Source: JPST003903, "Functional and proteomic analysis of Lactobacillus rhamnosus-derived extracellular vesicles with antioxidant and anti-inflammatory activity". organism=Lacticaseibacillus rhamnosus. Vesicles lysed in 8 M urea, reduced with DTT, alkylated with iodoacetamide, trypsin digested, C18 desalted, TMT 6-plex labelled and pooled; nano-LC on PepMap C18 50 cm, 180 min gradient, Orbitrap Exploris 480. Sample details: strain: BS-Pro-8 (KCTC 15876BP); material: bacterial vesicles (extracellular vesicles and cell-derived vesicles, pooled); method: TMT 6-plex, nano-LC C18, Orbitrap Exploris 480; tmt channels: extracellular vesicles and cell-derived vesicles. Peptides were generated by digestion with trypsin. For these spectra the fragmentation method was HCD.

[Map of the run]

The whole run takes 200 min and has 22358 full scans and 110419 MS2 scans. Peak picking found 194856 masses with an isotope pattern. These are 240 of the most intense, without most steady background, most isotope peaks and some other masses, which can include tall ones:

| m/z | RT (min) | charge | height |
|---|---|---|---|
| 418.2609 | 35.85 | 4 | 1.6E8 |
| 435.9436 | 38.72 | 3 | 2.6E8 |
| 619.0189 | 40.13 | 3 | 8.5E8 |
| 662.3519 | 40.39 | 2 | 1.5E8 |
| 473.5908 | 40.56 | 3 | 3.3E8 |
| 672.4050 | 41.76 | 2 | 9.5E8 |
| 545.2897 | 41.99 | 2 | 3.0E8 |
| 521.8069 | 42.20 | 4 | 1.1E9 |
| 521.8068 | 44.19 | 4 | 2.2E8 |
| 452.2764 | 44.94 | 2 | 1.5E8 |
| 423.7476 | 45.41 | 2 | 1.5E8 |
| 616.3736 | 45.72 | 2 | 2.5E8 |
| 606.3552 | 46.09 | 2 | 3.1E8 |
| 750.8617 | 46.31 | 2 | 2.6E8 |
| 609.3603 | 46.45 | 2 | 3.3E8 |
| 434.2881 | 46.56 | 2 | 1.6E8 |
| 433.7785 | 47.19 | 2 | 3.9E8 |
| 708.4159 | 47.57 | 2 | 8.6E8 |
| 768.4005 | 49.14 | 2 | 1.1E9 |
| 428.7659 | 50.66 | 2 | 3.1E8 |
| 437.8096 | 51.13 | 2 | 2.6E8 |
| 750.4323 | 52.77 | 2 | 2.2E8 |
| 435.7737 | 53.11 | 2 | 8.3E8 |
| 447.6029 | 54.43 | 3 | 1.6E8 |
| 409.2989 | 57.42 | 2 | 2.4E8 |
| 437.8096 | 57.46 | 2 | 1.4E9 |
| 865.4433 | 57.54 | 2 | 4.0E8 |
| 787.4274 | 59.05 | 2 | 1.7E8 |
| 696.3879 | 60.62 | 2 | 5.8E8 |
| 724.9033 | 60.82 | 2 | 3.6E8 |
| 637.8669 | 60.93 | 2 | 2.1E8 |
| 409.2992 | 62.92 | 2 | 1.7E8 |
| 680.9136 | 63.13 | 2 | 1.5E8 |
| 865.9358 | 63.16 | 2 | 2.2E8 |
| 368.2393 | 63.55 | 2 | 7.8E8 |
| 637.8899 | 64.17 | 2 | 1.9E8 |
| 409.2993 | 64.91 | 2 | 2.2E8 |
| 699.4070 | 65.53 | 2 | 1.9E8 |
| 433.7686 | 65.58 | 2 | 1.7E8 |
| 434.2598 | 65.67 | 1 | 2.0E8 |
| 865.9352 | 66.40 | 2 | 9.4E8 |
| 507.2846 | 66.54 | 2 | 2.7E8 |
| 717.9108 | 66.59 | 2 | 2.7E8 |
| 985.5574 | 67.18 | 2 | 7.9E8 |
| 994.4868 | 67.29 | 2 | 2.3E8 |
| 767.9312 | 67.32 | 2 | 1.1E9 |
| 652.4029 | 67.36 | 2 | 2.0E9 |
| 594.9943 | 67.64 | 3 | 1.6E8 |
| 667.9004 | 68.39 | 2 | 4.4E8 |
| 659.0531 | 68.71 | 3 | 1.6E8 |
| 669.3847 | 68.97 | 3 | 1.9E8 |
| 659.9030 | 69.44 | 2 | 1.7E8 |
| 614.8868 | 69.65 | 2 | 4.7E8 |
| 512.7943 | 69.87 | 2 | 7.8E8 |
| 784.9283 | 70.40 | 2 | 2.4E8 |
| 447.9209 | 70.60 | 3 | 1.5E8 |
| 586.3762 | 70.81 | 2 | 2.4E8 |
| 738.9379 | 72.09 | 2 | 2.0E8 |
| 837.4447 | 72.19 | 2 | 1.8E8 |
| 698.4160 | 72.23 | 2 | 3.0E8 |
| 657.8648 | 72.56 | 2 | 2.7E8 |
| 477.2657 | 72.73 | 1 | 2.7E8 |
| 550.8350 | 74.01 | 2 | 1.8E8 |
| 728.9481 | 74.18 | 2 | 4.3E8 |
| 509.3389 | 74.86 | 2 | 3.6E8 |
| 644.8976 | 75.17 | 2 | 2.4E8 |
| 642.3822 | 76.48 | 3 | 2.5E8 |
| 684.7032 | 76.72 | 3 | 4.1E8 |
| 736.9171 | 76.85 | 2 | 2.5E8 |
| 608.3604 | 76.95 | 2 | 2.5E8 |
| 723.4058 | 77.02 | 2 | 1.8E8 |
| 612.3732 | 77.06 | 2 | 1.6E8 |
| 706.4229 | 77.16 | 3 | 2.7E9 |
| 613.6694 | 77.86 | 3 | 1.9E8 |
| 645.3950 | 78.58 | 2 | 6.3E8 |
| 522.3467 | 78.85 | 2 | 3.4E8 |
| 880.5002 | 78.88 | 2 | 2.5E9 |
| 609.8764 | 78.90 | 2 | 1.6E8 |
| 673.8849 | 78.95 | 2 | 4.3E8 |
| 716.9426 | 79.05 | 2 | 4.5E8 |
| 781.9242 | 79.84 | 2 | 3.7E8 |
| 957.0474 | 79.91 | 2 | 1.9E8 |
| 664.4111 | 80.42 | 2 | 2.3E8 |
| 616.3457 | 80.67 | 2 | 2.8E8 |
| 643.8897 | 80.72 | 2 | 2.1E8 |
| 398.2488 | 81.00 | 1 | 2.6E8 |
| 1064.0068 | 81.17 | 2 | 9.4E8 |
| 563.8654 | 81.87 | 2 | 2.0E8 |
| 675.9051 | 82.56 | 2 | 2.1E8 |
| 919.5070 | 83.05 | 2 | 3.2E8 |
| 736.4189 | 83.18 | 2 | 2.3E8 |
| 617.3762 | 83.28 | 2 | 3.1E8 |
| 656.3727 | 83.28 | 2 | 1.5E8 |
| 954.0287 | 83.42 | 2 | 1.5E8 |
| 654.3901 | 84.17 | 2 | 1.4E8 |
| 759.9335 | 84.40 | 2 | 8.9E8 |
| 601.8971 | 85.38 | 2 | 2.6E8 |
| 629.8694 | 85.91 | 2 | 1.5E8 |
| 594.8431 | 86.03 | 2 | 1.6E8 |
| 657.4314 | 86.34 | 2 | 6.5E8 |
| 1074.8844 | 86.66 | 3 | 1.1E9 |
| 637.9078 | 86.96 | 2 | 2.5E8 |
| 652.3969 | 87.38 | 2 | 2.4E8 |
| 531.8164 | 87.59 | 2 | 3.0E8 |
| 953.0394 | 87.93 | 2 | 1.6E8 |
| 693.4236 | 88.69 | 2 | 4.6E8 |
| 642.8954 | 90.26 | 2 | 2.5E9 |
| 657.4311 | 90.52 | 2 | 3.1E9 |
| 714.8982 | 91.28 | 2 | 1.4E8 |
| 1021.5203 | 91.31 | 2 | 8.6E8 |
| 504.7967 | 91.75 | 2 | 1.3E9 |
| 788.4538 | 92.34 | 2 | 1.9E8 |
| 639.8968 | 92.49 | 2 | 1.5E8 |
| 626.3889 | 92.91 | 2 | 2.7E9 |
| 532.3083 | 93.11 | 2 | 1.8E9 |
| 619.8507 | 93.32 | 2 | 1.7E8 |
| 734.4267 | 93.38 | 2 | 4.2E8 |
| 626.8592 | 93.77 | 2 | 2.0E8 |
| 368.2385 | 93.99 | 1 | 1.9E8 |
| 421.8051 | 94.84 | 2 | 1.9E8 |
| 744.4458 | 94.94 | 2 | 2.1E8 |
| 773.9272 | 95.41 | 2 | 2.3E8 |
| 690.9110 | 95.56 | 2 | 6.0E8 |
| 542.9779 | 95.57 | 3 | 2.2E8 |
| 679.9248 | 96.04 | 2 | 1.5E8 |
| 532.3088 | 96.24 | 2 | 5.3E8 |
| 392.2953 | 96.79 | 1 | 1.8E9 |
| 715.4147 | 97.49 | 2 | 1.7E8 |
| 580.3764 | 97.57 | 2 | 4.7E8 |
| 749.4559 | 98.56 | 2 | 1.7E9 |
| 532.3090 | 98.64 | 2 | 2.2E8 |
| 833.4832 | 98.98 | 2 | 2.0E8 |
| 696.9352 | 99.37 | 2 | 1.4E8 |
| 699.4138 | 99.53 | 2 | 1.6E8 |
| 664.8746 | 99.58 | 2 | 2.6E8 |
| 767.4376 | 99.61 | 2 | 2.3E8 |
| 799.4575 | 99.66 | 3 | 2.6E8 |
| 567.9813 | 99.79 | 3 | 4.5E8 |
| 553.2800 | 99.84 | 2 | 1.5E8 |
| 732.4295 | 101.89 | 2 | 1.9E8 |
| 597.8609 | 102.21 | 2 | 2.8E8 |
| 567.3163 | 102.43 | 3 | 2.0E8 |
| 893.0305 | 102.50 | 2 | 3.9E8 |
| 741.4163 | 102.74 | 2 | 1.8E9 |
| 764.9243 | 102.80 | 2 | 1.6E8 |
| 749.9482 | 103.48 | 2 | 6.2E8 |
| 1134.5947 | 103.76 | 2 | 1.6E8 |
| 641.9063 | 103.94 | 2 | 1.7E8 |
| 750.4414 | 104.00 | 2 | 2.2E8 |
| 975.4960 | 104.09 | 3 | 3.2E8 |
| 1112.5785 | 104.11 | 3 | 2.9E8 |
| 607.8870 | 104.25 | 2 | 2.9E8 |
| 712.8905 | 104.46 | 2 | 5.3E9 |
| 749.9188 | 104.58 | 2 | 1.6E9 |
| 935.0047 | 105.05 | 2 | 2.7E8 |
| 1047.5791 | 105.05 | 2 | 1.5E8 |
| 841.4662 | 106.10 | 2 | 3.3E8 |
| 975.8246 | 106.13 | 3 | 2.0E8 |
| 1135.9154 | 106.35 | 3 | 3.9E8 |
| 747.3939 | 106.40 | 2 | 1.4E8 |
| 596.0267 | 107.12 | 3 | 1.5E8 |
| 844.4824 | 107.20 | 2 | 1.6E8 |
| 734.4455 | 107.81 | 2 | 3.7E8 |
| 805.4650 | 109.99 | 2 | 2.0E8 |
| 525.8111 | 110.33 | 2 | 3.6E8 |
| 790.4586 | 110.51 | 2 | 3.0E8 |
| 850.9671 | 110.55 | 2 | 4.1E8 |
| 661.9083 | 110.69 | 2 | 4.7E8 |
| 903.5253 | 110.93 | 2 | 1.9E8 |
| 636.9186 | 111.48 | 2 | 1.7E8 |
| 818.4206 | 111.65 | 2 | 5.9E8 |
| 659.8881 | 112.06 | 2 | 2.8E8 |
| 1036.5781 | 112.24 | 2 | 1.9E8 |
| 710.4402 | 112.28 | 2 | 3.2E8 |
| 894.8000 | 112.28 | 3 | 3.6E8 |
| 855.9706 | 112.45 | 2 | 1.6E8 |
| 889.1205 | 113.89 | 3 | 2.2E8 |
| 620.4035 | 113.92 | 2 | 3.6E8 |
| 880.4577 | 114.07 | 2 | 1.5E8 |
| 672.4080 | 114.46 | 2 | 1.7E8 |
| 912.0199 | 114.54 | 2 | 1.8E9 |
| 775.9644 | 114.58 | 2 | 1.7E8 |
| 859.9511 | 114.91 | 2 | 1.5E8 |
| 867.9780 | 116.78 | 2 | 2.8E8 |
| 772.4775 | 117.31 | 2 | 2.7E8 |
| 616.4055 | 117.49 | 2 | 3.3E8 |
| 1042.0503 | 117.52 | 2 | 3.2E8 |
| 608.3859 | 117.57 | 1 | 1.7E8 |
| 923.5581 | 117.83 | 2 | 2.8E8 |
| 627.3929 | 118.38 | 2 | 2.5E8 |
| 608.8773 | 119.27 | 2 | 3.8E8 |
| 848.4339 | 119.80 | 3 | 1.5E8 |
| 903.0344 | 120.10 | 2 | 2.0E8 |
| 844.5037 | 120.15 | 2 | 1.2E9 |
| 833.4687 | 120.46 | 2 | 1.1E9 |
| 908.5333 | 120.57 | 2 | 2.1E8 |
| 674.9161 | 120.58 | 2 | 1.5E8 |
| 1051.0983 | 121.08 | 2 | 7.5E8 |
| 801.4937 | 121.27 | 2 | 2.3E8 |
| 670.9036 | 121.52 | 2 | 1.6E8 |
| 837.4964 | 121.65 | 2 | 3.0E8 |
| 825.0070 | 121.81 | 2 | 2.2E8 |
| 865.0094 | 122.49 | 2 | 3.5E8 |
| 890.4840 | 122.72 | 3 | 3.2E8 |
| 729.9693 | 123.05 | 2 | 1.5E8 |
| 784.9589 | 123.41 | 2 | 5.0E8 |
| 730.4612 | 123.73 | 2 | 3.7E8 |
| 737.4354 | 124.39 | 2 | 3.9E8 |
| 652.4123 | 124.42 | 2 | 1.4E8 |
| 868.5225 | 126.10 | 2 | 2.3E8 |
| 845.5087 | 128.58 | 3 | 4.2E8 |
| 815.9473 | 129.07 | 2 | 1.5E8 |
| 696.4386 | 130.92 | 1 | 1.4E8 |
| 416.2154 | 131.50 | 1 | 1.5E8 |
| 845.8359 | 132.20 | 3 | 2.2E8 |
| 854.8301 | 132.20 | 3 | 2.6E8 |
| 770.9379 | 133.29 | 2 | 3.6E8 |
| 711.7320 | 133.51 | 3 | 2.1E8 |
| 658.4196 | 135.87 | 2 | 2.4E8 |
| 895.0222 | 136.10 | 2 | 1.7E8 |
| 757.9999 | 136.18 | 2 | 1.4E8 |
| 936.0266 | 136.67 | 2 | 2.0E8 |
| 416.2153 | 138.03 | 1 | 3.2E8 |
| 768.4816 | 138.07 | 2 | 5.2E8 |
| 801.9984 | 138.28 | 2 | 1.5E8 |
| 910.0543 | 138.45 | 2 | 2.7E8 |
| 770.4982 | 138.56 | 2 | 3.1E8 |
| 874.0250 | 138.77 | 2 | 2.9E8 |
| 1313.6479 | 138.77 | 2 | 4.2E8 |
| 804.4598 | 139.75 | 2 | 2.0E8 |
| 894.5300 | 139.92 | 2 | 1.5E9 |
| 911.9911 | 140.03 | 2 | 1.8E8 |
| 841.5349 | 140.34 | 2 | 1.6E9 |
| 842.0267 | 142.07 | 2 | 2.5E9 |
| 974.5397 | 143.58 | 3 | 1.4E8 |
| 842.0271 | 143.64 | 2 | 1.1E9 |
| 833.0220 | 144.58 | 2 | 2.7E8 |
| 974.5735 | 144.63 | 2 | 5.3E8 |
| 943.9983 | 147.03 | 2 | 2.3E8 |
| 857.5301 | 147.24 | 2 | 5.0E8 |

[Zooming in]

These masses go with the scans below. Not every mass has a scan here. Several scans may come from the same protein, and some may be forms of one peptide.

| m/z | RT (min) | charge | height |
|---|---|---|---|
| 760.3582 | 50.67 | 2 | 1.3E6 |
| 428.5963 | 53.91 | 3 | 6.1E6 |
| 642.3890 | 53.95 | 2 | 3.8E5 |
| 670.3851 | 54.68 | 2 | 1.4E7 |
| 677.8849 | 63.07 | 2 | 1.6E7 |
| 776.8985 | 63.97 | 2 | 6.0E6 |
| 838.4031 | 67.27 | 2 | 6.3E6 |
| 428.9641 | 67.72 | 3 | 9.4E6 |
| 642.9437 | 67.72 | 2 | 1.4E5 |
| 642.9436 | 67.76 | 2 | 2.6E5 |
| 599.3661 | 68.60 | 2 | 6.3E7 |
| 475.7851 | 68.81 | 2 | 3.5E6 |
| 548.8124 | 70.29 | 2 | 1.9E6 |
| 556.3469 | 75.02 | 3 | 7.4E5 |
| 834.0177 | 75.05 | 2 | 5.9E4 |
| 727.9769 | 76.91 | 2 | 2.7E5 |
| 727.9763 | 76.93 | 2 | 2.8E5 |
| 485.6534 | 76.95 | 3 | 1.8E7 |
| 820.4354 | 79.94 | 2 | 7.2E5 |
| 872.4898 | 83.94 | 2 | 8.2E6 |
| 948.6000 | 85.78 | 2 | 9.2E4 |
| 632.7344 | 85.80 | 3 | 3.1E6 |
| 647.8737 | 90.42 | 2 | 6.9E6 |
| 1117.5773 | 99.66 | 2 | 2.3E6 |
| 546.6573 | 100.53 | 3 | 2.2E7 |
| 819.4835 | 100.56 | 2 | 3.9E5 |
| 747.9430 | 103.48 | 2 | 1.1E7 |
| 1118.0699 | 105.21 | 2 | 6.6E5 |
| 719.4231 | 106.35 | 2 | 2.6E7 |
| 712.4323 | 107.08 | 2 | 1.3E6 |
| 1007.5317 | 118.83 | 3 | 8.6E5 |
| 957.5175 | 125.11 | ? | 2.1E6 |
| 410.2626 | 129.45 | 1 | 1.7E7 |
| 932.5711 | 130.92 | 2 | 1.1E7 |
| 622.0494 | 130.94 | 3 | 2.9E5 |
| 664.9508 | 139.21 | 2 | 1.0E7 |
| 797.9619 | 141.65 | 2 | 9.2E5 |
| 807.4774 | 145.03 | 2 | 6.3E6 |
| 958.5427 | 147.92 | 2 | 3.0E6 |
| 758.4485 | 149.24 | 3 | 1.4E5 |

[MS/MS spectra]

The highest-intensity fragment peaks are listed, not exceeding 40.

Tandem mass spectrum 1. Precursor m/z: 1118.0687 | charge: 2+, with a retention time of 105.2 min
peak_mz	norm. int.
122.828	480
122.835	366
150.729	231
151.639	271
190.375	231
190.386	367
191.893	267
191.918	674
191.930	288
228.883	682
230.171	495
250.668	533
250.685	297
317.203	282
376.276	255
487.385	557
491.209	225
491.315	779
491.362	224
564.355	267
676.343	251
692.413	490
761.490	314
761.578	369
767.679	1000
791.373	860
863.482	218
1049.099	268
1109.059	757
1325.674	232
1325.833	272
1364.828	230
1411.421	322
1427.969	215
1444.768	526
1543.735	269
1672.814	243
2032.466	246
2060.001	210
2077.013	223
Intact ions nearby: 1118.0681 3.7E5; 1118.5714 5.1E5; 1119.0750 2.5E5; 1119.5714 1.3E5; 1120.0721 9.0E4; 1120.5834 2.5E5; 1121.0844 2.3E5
Best match: [TMT6plex]-SSGTNN[Deamidated]SLSFFGNQSTK[TMT6plex]
ID confidence: 75%
Marked peaks: intact tag 230.171 | b1 317.203 | y1 376.276 | y3 564.355 | b5 676.343 | y4 692.413 | b6 791.373 | y6 863.482 | precursor-H2O++ 1109.059 | y11 1444.768 | b13 1543.735

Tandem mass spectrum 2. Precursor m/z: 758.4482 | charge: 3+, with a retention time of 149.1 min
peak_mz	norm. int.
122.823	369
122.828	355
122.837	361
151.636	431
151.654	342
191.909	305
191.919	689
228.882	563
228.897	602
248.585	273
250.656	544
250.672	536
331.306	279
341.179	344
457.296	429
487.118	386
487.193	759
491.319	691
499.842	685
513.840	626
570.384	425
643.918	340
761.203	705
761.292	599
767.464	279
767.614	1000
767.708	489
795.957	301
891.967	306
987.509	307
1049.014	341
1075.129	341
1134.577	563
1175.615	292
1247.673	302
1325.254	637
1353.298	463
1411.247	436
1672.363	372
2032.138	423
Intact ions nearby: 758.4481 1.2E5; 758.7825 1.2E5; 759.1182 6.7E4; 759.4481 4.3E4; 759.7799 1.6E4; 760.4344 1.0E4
Best match: [TMT6plex]-K[TMT6plex]AAPSIIFIDEIDAVGR
ID confidence: 90%
Marked peaks: b5++ 457.296 | b6++ 513.840 | b7++ 570.384 | b8++ 643.918 | y9 987.509 | y10 1134.577 | y11 1247.673

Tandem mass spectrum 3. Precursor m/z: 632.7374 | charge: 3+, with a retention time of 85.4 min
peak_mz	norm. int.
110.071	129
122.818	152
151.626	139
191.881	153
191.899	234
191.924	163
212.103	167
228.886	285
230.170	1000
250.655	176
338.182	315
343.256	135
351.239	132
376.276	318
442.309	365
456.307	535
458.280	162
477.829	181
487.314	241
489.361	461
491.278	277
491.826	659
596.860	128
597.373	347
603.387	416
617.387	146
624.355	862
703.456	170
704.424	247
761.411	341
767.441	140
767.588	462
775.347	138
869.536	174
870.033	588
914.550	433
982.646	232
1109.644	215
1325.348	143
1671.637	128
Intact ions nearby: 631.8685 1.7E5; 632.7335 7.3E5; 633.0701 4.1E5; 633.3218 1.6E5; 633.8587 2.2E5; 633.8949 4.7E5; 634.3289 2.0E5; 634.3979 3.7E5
Best match: [TMT6plex]-NK[TMT6plex]PLAPNVDLK[TMT6plex]
ID confidence: 99%
Marked peaks: intact tag 230.170 | b2++ 351.239 | y1 376.276 | b4++ 456.307 | y2 489.361 | b5++ 491.826 | b7++ 597.373 | y4 703.456 | b9++ 704.424 | y6 914.550 | b5 982.646

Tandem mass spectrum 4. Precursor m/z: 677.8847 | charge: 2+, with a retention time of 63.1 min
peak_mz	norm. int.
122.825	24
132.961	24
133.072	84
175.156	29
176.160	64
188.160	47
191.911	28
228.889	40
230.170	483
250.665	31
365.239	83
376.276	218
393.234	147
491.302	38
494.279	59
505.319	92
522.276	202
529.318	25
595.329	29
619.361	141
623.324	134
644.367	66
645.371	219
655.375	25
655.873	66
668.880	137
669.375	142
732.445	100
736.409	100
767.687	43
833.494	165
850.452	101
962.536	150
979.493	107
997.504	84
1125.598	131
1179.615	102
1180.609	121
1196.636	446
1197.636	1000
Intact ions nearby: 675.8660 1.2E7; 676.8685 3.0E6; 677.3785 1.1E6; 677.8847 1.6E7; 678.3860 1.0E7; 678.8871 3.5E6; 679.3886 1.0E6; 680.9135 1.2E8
Best match: [TMT6plex]-YETLNEK[TMT6plex]
ID confidence: 99%
Marked peaks: intact tag 230.170 | a1 365.239 | y1 376.276 | b1 393.234 | a2 494.279 | y2 505.319 | b2 522.276 | a3 595.329 | y3 619.361 | b3 623.324 | precursor-H2O++ 668.880 | precursor-NH3++ 669.375 | y4 732.445 | b4 736.409 | y5 833.494 | b5 850.452 | y6 962.536 | b6 979.493

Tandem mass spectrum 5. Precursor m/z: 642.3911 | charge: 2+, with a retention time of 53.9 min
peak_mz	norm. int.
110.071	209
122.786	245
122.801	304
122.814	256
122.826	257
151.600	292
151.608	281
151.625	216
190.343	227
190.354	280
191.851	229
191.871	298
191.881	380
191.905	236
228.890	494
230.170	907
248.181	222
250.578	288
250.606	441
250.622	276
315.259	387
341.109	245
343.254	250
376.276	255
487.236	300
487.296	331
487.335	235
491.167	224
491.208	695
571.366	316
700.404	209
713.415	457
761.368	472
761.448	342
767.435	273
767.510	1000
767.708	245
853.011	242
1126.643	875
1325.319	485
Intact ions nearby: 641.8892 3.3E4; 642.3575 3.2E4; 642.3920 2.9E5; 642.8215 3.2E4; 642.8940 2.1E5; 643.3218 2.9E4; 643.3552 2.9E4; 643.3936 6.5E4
Best match: [TMT6plex]-IIDEAHK[TMT6plex]
ID confidence: 90%
Marked peaks: Imm-H 110.071 | intact tag 230.170 | a1 315.259 | b1 343.254 | y1 376.276 | b3 571.366 | b4 700.404 | y4 713.415

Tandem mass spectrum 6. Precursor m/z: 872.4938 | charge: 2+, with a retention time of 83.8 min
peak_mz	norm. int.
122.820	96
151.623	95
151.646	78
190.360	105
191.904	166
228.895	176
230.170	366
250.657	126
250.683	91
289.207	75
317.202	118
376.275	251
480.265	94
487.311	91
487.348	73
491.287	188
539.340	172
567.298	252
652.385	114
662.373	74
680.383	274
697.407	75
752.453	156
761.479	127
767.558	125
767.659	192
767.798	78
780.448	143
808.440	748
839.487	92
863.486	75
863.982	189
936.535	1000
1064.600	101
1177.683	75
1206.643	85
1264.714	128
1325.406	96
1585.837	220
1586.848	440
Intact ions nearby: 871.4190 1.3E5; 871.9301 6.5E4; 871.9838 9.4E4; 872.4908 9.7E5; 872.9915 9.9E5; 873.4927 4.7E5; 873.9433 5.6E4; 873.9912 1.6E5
Best match: [TMT6plex]-SYSLQPSGGVYK[TMT6plex]
ID confidence: 99%
Marked peaks: intact tag 230.170 | a1 289.207 | b1 317.202 | y1 376.275 | b2 480.265 | y2 539.340 | b3 567.298 | a4 652.385 | b4-H2O 662.373 | b4 680.383 | y5 752.453 | a5 780.448 | b5 808.440 | y6 839.487 | precursor-H2O++ 863.486 | precursor-NH3++ 863.982 | y7 936.535 | y8 1064.600 | y9 1177.683 | y10 1264.714

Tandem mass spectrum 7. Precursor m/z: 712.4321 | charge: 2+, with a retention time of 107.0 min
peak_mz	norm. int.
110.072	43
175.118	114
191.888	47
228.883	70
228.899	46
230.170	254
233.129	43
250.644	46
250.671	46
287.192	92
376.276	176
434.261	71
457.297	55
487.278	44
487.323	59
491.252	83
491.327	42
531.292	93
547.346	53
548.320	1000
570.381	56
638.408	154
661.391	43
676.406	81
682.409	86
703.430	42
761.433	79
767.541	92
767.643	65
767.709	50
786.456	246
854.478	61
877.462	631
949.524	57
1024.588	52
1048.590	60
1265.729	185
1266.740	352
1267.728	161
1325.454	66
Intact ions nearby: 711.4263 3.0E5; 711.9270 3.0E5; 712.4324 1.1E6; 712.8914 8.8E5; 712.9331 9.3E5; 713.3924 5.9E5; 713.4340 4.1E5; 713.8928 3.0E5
Best match: [TMT6plex]-GLGITDYVK[TMT6plex]
ID confidence: 99%
Marked peaks: intact tag 230.170 | b1 287.192 | y1 376.276 | b3 457.297 | b4 570.381 | y3 638.408 | precursor-H2O++ 703.430 | b6 786.456 | y5 854.478 | b7 949.524 | y7 1024.588 | b8 1048.590

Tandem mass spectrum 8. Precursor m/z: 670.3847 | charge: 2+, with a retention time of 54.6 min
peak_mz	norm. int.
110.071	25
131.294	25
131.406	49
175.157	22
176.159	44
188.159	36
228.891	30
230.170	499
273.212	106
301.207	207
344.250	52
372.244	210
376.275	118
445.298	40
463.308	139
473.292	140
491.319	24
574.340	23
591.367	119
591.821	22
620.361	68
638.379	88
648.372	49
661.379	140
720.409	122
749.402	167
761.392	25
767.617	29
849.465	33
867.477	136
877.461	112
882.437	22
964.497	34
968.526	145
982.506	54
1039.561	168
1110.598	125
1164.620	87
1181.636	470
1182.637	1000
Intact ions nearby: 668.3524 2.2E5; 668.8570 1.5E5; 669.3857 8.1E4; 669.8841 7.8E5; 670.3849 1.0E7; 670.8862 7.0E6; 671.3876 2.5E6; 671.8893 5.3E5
Best match: [TMT6plex]-AATFEQSK[TMT6plex]
ID confidence: 99%
Marked peaks: intact tag 230.170 | a1 273.212 | b1 301.207 | a2 344.250 | b2 372.244 | y1 376.275 | a3 445.298 | y2 463.308 | b3 473.292 | y3-NH3 574.340 | y3 591.367 | b4 620.361 | precursor-H2O++ 661.379 | y4 720.409 | b5 749.402 | y5-H2O 849.465 | y5 867.477 | b6 877.461 | b7 964.497 | y6 968.526 | y7 1039.561

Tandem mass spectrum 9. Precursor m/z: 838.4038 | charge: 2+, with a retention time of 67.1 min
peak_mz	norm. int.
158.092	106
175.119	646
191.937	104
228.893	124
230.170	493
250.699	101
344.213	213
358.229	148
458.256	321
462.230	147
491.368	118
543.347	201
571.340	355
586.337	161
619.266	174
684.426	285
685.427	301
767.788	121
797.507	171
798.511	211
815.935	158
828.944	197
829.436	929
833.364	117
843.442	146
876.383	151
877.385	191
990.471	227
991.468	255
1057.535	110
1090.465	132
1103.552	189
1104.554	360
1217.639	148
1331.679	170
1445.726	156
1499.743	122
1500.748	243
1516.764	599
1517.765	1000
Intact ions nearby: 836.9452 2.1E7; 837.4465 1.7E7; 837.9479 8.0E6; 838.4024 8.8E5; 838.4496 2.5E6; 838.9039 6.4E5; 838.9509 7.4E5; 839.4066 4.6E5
Best match: [TMT6plex]-QIDAADVDEAEDR
ID confidence: 90%
Marked peaks: y1-NH3 158.092 | y1 175.119 | intact tag 230.170 | b1 358.229 | b3 586.337 | y5 619.266 | y7 833.364 | b6 843.442 | b8 1057.535 | y10 1090.465

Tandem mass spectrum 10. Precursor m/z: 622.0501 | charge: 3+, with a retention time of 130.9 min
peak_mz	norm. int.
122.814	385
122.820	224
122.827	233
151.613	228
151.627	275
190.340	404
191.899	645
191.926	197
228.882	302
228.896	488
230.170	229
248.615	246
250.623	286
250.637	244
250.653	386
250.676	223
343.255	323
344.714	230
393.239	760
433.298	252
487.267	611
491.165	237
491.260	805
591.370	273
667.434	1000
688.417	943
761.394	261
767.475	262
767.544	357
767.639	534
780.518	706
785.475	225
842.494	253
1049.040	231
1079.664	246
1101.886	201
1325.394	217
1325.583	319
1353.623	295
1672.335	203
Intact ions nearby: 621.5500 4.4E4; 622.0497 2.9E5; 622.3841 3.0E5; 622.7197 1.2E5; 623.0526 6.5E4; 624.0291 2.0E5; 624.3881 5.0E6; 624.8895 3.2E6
Best match: [TMT6plex]-IPAGVLLEGPPGTGK[TMT6plex]
ID confidence: 99%
Marked peaks: intact tag 230.170 | b1 343.255 | y5++ 344.714 | y6++ 393.239 | y2 433.298 | y4 591.370 | b5 667.434 | y5 688.417 | b6 780.518 | y6 785.475 | y7 842.494 | b9 1079.664

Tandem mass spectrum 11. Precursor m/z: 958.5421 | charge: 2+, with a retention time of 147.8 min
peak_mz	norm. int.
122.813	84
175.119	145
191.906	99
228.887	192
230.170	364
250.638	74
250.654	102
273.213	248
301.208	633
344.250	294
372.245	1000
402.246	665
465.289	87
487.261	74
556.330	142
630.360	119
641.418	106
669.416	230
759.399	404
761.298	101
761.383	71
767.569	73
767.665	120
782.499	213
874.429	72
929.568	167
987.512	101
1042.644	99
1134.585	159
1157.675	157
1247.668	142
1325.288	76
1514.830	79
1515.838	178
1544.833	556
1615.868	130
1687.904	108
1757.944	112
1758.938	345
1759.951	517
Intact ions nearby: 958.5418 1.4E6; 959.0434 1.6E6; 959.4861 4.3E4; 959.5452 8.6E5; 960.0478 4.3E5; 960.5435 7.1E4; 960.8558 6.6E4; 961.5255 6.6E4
Compared with scan 2, this peptide measures about 357.25 Da lighter. The peaks in common include that scan's y9, y10 and y11.
Best match: [TMT6plex]-AAPSIIFIDEIDAVGR
ID confidence: 99%
Marked peaks: y1 175.119 | intact tag 230.170 | a1 273.213 | b1 301.208 | a2 344.250 | b2 372.245 | y4 402.246 | b4 556.330 | y6 630.360 | a5 641.418 | b5 669.416 | y7 759.399 | b6 782.499 | y8 874.429 | b7 929.568 | y9 987.512 | b8 1042.644 | y10 1134.585 | b9 1157.675 | y11 1247.668 | b12 1514.830 | y14 1544.833 | y15 1615.868

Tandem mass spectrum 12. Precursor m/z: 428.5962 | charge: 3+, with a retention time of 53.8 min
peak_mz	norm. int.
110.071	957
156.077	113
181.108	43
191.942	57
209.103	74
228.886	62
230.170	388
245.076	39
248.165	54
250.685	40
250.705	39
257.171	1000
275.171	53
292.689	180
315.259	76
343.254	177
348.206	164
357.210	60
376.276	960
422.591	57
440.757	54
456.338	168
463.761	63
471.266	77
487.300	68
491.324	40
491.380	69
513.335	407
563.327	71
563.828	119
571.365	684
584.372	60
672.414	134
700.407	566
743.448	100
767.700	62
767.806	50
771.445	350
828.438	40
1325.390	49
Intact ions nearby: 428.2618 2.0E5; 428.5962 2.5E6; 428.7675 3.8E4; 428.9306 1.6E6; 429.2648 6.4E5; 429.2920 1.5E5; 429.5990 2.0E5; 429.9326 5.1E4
The same neutral mass as scan 5, at another charge and at about the same time. Recurring here: scan 5's b1, b3, b4 and y1.
Best match: [TMT6plex]-IIDEAHK[TMT6plex]
ID confidence: 99%
Marked peaks: Imm-H 110.071 | internal AH-CO 181.108 | internal AH 209.103 | intact tag 230.170 | internal DE 245.076 | y2++ 257.171 | y3++ 292.689 | a1 315.259 | b1 343.254 | y4-H2O++ 348.206 | y4++ 357.210 | y1 376.276 | precursor-H2O+++ 422.591 | b2 456.338 | y6++ 471.266 | y2 513.335 | b3 571.365 | y3 584.372 | a4 672.414 | b4 700.407 | a5 743.448 | b5 771.445 | y5 828.438

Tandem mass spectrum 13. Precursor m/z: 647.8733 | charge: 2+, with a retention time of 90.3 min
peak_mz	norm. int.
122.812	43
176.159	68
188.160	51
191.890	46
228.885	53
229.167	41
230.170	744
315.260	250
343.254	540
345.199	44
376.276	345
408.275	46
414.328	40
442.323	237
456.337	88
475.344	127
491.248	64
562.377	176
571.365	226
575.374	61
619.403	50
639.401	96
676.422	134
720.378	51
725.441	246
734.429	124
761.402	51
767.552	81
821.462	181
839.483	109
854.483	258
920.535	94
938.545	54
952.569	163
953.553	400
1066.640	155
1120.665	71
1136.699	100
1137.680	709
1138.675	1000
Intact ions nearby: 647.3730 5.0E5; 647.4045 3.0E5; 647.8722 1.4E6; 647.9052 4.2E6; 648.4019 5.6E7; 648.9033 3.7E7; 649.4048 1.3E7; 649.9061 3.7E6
Best match: [TMT6plex]-DLFDQAK[TMT6plex]
ID confidence: 90%
Marked peaks: intact tag 230.170 | b1 345.199 | y1 376.276 | y3 575.374 | b4 720.378
Further peaks fit a co-eluting peptide: [TMT6plex]-LVEYSVK[TMT6plex] (2+, m/z 648.40): b2 442.323 | y2 475.344 | y3 562.377 | b3 571.365 | y4 725.441 | b4 734.429 | b5 821.462 | y5 854.483 | b6 920.535 | y6 953.553

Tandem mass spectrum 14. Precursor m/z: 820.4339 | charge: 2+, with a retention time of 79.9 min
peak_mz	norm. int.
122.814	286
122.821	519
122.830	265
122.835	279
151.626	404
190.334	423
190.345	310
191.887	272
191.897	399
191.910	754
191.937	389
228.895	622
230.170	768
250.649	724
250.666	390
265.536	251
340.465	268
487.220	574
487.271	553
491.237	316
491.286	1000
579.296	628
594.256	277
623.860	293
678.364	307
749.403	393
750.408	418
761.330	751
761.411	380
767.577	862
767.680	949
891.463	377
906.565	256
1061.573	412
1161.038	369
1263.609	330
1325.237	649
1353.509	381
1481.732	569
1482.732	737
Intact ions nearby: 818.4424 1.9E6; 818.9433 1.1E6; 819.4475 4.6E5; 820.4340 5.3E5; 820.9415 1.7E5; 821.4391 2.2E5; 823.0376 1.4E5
Best match: [TMT6plex]-FSDVAGAEEEK[TMT6plex]
ID confidence: 90%
Marked peaks: intact tag 230.170 | b3 579.296 | b4 678.364 | b5 749.403 | y6 891.463 | y8 1061.573 | y10 1263.609

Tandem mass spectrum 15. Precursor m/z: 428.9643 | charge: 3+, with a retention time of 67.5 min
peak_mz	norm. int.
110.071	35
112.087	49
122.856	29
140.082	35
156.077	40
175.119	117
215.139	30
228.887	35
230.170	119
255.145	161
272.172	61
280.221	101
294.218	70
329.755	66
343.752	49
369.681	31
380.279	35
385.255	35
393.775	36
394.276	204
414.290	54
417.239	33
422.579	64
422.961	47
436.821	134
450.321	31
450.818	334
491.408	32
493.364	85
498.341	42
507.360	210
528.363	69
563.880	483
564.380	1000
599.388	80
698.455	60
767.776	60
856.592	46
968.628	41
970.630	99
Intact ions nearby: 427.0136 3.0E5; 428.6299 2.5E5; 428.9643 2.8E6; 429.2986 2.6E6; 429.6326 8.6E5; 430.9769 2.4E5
Best match: [TMT6plex]-K[TMT6plex]VTIIPR
ID confidence: 99%
Marked peaks: Imm-R-NH3 112.087 | y1 175.119 | intact tag 230.170 | y2-NH3 255.145 | y2 272.172 | b1++ 294.218 | b2++ 343.752 | y3 385.255 | b3++ 394.276 | precursor-H2O+++ 422.961 | b4++ 450.818 | y4 498.341 | b5++ 507.360 | y5 599.388 | y6 698.455

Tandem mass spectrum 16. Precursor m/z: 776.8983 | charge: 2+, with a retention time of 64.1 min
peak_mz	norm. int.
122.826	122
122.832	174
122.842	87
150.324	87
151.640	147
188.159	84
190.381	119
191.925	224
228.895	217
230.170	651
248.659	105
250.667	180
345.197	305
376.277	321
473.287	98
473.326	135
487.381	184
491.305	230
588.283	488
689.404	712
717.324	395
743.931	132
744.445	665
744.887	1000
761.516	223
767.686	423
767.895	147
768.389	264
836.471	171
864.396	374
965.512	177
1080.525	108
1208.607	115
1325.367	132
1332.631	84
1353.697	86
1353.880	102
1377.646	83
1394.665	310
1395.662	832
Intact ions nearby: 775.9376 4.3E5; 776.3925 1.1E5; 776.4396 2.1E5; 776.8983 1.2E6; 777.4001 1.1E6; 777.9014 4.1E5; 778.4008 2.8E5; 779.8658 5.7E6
Best match: [TMT6plex]-DQDEFPSEK[TMT6plex]
ID confidence: 99%
Marked peaks: intact tag 230.170 | b1 345.197 | y1 376.277 | b3 588.283 | y4 689.404 | b4 717.324 | precursor-H2O++ 767.895 | precursor-NH3++ 768.389 | y5 836.471 | b5 864.396 | y6 965.512 | y8 1208.607

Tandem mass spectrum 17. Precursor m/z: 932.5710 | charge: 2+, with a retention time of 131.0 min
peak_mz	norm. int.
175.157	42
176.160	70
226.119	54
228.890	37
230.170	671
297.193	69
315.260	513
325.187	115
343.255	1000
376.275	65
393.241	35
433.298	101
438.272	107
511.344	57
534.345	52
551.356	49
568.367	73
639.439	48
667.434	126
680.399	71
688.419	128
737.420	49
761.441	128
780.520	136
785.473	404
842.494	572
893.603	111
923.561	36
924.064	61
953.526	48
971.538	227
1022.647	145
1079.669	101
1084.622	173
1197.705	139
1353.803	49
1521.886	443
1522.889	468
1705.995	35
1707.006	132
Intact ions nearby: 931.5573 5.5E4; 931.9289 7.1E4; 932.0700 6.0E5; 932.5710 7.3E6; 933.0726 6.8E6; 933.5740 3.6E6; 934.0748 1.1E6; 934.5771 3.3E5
The same neutral mass as scan 10, in a different charge state and at about the same time. The peaks in common include that scan's b1, b5, b6, b9, y2, y5, y6 and y7.
Best match: [TMT6plex]-IPAGVLLEGPPGTGK[TMT6plex]
ID confidence: 99%
Marked peaks: internal PAG 226.119 | intact tag 230.170 | a1 315.260 | internal PAGV 325.187 | b1 343.255 | y1 376.275 | y2 433.298 | internal PAGVL 438.272 | b3 511.344 | y3 534.345 | internal PAGVLL 551.356 | b4 568.367 | a5 639.439 | b5 667.434 | y5 688.419 | y14++ 761.441 | b6 780.520 | y6 785.473 | y7 842.494 | b7 893.603 | precursor-H2O++ 923.561 | precursor-NH3++ 924.064 | y8-H2O 953.526 | y8 971.538 | b8 1022.647 | b9 1079.669 | y9 1084.622 | y10 1197.705 | y12 1353.803 | y14 1521.886 | y14 isotope 1522.889

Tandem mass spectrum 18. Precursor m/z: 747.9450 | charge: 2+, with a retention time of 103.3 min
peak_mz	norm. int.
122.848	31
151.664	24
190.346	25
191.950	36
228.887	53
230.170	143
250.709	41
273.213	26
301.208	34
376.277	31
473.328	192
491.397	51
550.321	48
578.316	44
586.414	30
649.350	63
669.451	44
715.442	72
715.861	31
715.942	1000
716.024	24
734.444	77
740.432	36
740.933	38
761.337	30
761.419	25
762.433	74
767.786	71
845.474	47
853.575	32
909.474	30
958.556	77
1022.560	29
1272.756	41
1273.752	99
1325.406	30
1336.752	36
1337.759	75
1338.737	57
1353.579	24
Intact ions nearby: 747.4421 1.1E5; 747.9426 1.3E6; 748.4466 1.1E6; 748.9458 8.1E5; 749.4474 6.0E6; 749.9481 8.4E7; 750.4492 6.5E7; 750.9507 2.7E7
Best match: [TMT6plex]-AGGYAIM[Oxidation]LPK[TMT6plex]
ID confidence: 99%
Marked peaks: intact tag 230.170 | a1 273.213 | b1 301.208 | y1 376.277 | y2 473.328 | a4 550.321 | b4 578.316 | y3 586.414 | b5 649.350 | y4-CH4SO 669.451 | y4-H2O 715.442 | precursor-CH4SO++ 715.942 | a6 734.444 | b6 762.433 | b7-CH4SO 845.474 | y6-CH4SO 853.575 | b7 909.474 | b8-CH4SO 958.556 | b8 1022.560

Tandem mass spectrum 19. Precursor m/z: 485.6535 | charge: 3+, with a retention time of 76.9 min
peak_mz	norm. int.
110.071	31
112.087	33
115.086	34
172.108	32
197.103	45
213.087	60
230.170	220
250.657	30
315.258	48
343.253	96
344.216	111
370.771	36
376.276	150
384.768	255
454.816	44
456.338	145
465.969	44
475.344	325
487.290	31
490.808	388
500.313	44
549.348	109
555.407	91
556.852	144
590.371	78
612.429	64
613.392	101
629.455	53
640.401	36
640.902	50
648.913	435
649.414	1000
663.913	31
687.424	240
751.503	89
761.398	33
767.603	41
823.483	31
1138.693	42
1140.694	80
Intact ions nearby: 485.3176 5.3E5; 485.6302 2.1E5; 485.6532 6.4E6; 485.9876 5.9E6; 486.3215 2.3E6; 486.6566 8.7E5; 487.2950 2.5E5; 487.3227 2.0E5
Best match: [TMT6plex]-ILVGRPDVK[TMT6plex]
ID confidence: 99%
Marked peaks: Imm-R-NH3 112.087 | internal PD 213.087 | intact tag 230.170 | a1 315.258 | b1 343.253 | y4++ 344.216 | y1 376.276 | b5++ 384.768 | b2 456.338 | y2 475.344 | b7++ 490.808 | y7++ 500.313 | b3 555.407 | y8++ 556.852 | y3 590.371 | b4 612.429 | y4 687.424 | b5-NH3 751.503

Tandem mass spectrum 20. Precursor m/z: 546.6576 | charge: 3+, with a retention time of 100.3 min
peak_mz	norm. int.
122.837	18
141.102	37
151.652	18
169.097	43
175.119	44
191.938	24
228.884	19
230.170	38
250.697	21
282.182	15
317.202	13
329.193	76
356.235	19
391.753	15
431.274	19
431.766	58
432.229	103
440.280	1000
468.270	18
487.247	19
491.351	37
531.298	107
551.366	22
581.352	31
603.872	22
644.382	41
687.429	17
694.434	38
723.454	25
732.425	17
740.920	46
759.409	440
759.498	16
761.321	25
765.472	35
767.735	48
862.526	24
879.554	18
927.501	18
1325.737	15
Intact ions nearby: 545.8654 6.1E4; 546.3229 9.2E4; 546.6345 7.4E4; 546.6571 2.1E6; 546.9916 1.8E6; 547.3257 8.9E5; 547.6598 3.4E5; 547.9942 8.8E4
Best match: [TMT6plex]-SDVLDPALLRPGR
ID confidence: 99%
Marked peaks: internal PA-CO 141.102 | internal PA 169.097 | y1 175.119 | intact tag 230.170 | internal PAL 282.182 | b1 317.202 | y3 329.193 | y6++ 356.235 | y7++ 391.753 | y8-NH3++ 431.766 | b2 432.229 | y8++ 440.280 | y4-NH3 468.270 | b3 531.298 | internal PALLR 551.366 | y5-NH3 581.352 | y11++ 603.872 | b4 644.382 | y6-NH3 694.434 | b12++ 732.425 | b5 759.409 | y7-NH3 765.472 | y8-NH3 862.526 | y8 879.554 | b7 927.501

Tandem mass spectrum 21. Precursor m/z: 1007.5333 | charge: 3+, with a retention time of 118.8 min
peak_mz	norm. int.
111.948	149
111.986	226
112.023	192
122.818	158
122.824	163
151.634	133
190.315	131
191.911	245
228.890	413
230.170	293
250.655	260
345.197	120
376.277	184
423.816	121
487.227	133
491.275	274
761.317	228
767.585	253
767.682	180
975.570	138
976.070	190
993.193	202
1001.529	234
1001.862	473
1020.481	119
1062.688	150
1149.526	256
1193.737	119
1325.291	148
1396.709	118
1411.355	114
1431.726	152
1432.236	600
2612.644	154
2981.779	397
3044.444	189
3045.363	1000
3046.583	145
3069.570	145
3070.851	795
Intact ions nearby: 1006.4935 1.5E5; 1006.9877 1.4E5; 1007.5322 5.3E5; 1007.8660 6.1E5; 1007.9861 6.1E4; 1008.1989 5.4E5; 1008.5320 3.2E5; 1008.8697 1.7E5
Best match: [TMT6plex]-DNGTTSSQEIETSTFMSELK[TMT6plex]K[TMT6plex]
ID confidence: 90%
Marked peaks: intact tag 230.170 | b1 345.197 | y1 376.277 | y3++ 423.816 | precursor-H2O+++ 1001.529 | precursor-NH3+++ 1001.862 | b8 1020.481 | y5 1062.688 | b9 1149.526 | y6 1193.737

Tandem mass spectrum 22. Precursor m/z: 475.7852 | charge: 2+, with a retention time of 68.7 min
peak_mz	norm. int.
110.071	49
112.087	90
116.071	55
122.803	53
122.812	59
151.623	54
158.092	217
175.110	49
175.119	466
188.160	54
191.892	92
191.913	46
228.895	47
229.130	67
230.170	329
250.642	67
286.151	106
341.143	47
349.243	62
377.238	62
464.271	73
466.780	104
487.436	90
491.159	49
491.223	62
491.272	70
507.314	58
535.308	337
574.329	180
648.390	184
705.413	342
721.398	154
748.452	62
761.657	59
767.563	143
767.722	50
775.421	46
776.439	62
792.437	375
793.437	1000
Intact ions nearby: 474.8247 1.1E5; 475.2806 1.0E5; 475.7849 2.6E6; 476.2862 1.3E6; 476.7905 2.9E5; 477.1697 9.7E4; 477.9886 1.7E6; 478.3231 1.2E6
Best match: [TMT6plex]-FSALGAR
ID confidence: 90%
Marked peaks: Imm-R-NH3 112.087 | y1-NH3 158.092 | y1 175.119 | y2-NH3 229.130 | intact tag 230.170 | y3-NH3 286.151 | a1 349.243 | b1 377.238 | b2 464.271 | precursor-H2O++ 466.780 | a3 507.314 | b3 535.308 | y6 574.329 | b4 648.390 | b5 705.413

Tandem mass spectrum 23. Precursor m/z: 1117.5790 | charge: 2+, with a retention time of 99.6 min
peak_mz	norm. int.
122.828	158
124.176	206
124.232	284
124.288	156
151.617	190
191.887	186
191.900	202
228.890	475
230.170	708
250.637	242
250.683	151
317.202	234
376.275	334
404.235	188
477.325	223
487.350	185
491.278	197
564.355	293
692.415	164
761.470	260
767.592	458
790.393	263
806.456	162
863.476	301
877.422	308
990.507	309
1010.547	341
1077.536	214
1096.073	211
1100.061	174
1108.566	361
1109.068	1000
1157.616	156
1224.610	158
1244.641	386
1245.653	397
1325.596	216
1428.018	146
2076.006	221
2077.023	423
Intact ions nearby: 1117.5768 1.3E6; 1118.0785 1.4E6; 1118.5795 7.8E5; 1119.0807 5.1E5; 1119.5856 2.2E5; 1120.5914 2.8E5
Best match: [TMT6plex]-SSGTNNSLSFFGNQSTK[TMT6plex]
ID confidence: 99%
Marked peaks: intact tag 230.170 | b1 317.202 | y1 376.275 | b2 404.235 | y2 477.325 | y3 564.355 | y4 692.415 | b6 790.393 | y5 806.456 | y6 863.476 | b7 877.422 | b8 990.507 | y7 1010.547 | b9 1077.536 | precursor-H2O++ 1108.566 | precursor-NH3++ 1109.068 | y8 1157.616 | b10 1224.610 | y9 1244.641 | y9 isotope 1245.653

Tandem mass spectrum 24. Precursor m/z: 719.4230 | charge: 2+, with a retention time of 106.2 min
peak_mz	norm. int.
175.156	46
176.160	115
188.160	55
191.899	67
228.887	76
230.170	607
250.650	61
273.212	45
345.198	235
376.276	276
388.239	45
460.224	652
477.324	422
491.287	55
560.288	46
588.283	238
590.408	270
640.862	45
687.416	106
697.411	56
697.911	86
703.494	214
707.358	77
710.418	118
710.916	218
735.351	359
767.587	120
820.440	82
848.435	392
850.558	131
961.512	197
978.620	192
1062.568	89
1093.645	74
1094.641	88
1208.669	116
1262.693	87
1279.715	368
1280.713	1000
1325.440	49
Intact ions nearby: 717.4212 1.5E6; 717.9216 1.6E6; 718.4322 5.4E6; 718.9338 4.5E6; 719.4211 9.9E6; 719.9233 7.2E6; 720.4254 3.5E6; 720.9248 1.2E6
Best match: [TMT6plex]-DDQFLLTK[TMT6plex]
ID confidence: 99%
Marked peaks: intact tag 230.170 | b1 345.198 | y1 376.276 | b2 460.224 | y2 477.324 | a3 560.288 | b3 588.283 | y3 590.408 | y4 703.494 | a4 707.358 | precursor-H2O++ 710.418 | b4 735.351 | a5 820.440 | b5 848.435 | y5 850.558 | b6 961.512 | y6 978.620 | b7 1062.568 | y7 1093.645 | y7 isotope 1094.641

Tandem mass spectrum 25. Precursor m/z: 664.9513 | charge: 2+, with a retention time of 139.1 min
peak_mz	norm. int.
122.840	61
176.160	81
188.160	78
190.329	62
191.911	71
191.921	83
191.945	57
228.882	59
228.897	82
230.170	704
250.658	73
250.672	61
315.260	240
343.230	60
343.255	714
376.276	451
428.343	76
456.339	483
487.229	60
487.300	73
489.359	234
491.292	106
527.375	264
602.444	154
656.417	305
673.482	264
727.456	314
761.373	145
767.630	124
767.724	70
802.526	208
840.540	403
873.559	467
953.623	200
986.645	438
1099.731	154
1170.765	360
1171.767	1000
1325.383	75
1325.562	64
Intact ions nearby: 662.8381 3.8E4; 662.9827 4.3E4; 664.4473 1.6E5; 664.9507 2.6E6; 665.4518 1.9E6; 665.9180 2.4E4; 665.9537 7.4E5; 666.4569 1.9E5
Best match: [TMT6plex]-LIAEALLK[TMT6plex]
ID confidence: 99%
Marked peaks: intact tag 230.170 | a1 315.260 | b1 343.255 | y1 376.276 | a2 428.343 | b2 456.339 | y2 489.359 | b3 527.375 | y3 602.444 | b4 656.417 | y4 673.482 | b5 727.456 | y5 802.526 | b6 840.540 | y6 873.559 | b7 953.623 | y7 986.645

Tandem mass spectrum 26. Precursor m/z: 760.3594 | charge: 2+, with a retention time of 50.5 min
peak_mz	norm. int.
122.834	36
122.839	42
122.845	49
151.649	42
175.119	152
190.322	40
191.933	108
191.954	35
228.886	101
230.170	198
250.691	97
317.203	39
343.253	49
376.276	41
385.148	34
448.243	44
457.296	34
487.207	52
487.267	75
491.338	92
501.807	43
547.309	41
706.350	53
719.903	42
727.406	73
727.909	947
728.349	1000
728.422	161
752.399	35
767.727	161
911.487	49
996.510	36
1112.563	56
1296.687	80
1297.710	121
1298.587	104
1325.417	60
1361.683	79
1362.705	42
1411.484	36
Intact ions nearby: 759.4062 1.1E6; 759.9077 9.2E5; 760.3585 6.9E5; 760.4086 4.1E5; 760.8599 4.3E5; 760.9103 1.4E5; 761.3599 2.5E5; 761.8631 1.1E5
Best match: [TMT6plex]-SMVTQYGM[Oxidation]SDR
ID confidence: 75%
Marked peaks: y1 175.119 | intact tag 230.170 | b1 317.203 | b2 448.243 | y8++ 487.207 | b3 547.309 | b7 996.510

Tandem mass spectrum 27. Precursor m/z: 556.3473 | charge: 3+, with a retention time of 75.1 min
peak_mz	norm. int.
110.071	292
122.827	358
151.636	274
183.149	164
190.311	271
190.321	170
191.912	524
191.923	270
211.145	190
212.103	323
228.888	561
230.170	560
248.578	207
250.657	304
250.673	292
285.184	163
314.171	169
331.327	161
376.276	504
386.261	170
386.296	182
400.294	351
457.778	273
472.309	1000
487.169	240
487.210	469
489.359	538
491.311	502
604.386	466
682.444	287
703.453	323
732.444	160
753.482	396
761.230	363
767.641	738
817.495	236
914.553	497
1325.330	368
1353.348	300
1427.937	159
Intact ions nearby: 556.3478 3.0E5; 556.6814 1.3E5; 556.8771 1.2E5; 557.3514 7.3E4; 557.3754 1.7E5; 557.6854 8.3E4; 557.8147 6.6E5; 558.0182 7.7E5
Relative to scan 3, this peptide measures about 229.17 Da lighter. Shared peaks include scan 3's y1, y2, y4 and y6. Shifted by that mass: that scan's b5 to 753.482.
Best match: NK[TMT6plex]PLAPNVDLK[TMT6plex]
ID confidence: 99%
Marked peaks: intact tag 230.170 | b3++ 285.184 | y1 376.276 | y6++ 457.778 | b2 472.309 | y2 489.359 | y3 604.386 | b4 682.444 | y4 703.453 | b5 753.482 | y5 817.495 | y6 914.553

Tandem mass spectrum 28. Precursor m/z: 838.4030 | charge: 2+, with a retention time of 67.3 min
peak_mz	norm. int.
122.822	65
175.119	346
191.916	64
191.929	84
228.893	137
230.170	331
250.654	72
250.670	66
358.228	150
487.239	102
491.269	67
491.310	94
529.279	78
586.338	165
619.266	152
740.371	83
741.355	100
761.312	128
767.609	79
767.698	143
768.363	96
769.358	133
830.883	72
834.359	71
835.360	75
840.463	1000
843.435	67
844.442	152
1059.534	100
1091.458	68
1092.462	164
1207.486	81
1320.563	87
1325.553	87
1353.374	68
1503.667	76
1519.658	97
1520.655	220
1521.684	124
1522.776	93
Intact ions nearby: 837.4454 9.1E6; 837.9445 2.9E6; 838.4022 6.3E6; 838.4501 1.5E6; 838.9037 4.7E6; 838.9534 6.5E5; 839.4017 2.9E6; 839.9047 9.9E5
The same precursor as scan 9 and at about the same time. The peaks in common include that scan's b1, b3, b6, y1 and y5.
Best match: [TMT6plex]-QIDAADVDEAEDR
ID confidence: 90%
Marked peaks: y1 175.119 | intact tag 230.170 | b1 358.228 | b3 586.338 | y5 619.266 | b6 843.435

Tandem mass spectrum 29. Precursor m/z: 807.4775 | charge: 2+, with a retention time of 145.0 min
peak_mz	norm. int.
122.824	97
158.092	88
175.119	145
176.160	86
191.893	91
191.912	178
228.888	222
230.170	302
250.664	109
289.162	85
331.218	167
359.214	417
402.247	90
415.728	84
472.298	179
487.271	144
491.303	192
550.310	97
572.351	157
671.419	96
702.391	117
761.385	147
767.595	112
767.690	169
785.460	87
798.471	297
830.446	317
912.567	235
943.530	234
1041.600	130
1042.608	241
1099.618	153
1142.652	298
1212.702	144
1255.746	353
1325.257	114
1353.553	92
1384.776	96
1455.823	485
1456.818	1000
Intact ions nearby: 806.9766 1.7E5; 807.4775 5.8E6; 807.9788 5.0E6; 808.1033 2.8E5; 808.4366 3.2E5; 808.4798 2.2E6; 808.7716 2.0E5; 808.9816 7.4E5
Best match: [TMT6plex]-ELTEQIVGLLGGR
ID confidence: 99%
Marked peaks: y1-NH3 158.092 | y1 175.119 | intact tag 230.170 | y3 289.162 | a1 331.218 | b1 359.214 | y4 402.247 | b2 472.298 | y6 572.351 | y7 671.419 | b4 702.391 | precursor-H2O++ 798.471 | b5 830.446 | y9 912.567 | b6 943.530 | y10 1041.600 | b7 1042.608 | b8 1099.618 | y11 1142.652 | b9 1212.702 | y12 1255.746

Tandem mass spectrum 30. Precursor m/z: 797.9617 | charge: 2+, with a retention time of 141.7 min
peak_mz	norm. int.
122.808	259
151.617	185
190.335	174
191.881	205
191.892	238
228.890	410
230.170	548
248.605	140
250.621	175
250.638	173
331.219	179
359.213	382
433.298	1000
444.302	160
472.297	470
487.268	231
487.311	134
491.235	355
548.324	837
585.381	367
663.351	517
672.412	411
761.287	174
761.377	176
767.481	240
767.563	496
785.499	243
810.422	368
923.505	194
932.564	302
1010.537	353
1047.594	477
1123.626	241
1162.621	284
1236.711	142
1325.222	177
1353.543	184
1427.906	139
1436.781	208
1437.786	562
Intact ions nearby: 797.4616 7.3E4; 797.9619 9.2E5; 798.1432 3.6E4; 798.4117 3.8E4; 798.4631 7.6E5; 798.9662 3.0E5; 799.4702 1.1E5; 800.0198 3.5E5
Best match: [TMT6plex]-EILSLFN[Deamidated]DGK[TMT6plex]
ID confidence: 99%
Marked peaks: intact tag 230.170 | a1 331.219 | b1 359.213 | y2 433.298 | a2 444.302 | b2 472.297 | y3 548.324 | b3 585.381 | y4 663.351 | b4 672.412 | b5-H2O 767.481 | b5 785.499 | y5 810.422 | y6 923.505 | b6 932.564 | y7 1010.537 | b7 1047.594 | y8 1123.626 | b8 1162.621 | y9 1236.711

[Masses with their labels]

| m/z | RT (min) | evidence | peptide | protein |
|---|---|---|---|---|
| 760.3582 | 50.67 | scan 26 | [TMT6plex]-SMVTQYGM[Oxidation]SDR (uncertain) | ftsH, if the peptide is right |
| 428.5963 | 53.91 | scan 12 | [TMT6plex]-IIDEAHK[TMT6plex] | ftsH |
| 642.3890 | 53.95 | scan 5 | [TMT6plex]-IIDEAHK[TMT6plex] | ftsH |
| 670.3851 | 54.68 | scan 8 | [TMT6plex]-AATFEQSK[TMT6plex] | ftsH |
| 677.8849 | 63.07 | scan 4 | [TMT6plex]-YETLNEK[TMT6plex] | ftsH |
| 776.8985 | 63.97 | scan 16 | [TMT6plex]-DQDEFPSEK[TMT6plex] | ftsH |
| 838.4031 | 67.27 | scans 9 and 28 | [TMT6plex]-QIDAADVDEAEDR | ftsH |
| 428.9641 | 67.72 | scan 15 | [TMT6plex]-K[TMT6plex]VTIIPR | ftsH |
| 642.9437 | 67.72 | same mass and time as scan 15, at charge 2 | [TMT6plex]-K[TMT6plex]VTIIPR | ftsH |
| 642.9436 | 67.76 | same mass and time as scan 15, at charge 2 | [TMT6plex]-K[TMT6plex]VTIIPR | ftsH |
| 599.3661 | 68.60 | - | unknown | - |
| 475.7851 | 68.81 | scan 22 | [TMT6plex]-FSALGAR | ftsH |
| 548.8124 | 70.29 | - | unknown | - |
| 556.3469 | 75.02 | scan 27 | NK[TMT6plex]PLAPNVDLK[TMT6plex] | ftsH |
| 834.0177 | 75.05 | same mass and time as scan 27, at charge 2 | NK[TMT6plex]PLAPNVDLK[TMT6plex] | ftsH |
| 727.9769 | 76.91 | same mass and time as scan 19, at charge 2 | [TMT6plex]-ILVGRPDVK[TMT6plex] | ftsH |
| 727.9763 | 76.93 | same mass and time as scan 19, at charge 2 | [TMT6plex]-ILVGRPDVK[TMT6plex] | ftsH |
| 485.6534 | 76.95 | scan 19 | [TMT6plex]-ILVGRPDVK[TMT6plex] | ftsH |
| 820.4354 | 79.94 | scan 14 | [TMT6plex]-FSDVAGAEEEK[TMT6plex] | ftsH |
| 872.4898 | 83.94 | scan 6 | [TMT6plex]-SYSLQPSGGVYK[TMT6plex] | ftsH |
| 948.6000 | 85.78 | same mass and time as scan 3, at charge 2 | [TMT6plex]-NK[TMT6plex]PLAPNVDLK[TMT6plex] | ftsH |
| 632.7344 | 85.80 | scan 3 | [TMT6plex]-NK[TMT6plex]PLAPNVDLK[TMT6plex] | ftsH |
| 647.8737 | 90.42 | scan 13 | [TMT6plex]-DLFDQAK[TMT6plex] | ftsH |
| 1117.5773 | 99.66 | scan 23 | [TMT6plex]-SSGTNNSLSFFGNQSTK[TMT6plex] | ftsH |
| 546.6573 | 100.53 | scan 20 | [TMT6plex]-SDVLDPALLRPGR | ftsH |
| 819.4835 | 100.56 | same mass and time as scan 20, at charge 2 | [TMT6plex]-SDVLDPALLRPGR | ftsH |
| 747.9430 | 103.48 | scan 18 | [TMT6plex]-AGGYAIM[Oxidation]LPK[TMT6plex] | ftsH |
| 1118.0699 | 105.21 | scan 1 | [TMT6plex]-SSGTNN[Deamidated]SLSFFGNQSTK[TMT6plex] (uncertain) | ftsH, if the peptide is right |
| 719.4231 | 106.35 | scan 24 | [TMT6plex]-DDQFLLTK[TMT6plex] | ftsH |
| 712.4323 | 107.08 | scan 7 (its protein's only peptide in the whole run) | [TMT6plex]-GLGITDYVK[TMT6plex] | tRNA threonylcarbamoyladenosine biosynthesis protein TsaE (A0AAP8J367) (rests on one peptide) |
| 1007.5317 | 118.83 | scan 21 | [TMT6plex]-DNGTTSSQEIETSTFMSELK[TMT6plex]K[TMT6plex] | ftsH |
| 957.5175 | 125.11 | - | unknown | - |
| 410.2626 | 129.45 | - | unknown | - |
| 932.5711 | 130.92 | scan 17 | [TMT6plex]-IPAGVLLEGPPGTGK[TMT6plex] | ftsH |
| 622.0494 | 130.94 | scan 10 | [TMT6plex]-IPAGVLLEGPPGTGK[TMT6plex] | ftsH |
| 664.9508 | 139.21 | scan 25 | [TMT6plex]-LIAEALLK[TMT6plex] | ftsH |
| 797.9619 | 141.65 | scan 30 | [TMT6plex]-EILSLFN[Deamidated]DGK[TMT6plex] | ftsH |
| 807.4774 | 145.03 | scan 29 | [TMT6plex]-ELTEQIVGLLGGR | ftsH |
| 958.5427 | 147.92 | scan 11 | [TMT6plex]-AAPSIIFIDEIDAVGR | ftsH |
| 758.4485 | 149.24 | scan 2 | [TMT6plex]-K[TMT6plex]AAPSIIFIDEIDAVGR | ftsH |

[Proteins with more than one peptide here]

- Scans 2, 3, 4, 5, 6, 8, 9, 10, 11, 12, 13, 14, 15, 16, 17, 18, 19, 20, 21, 22, 23, 24, 25, 27, 28, 29 and 30: 23 peptides of ATP-dependent zinc metalloprotease FtsH (ftsH, A0A179XEP5). These scans cover residues 32-52, 57-68, 79-95, 188-198, 214-235, 272-295, 337-349, 354-362, 374-384, 416-428, 470-476, 479-496, 498-510, 586-592, 607-631 and 636-652 of its 716 residues. Scans 1 and 26 may belong here too.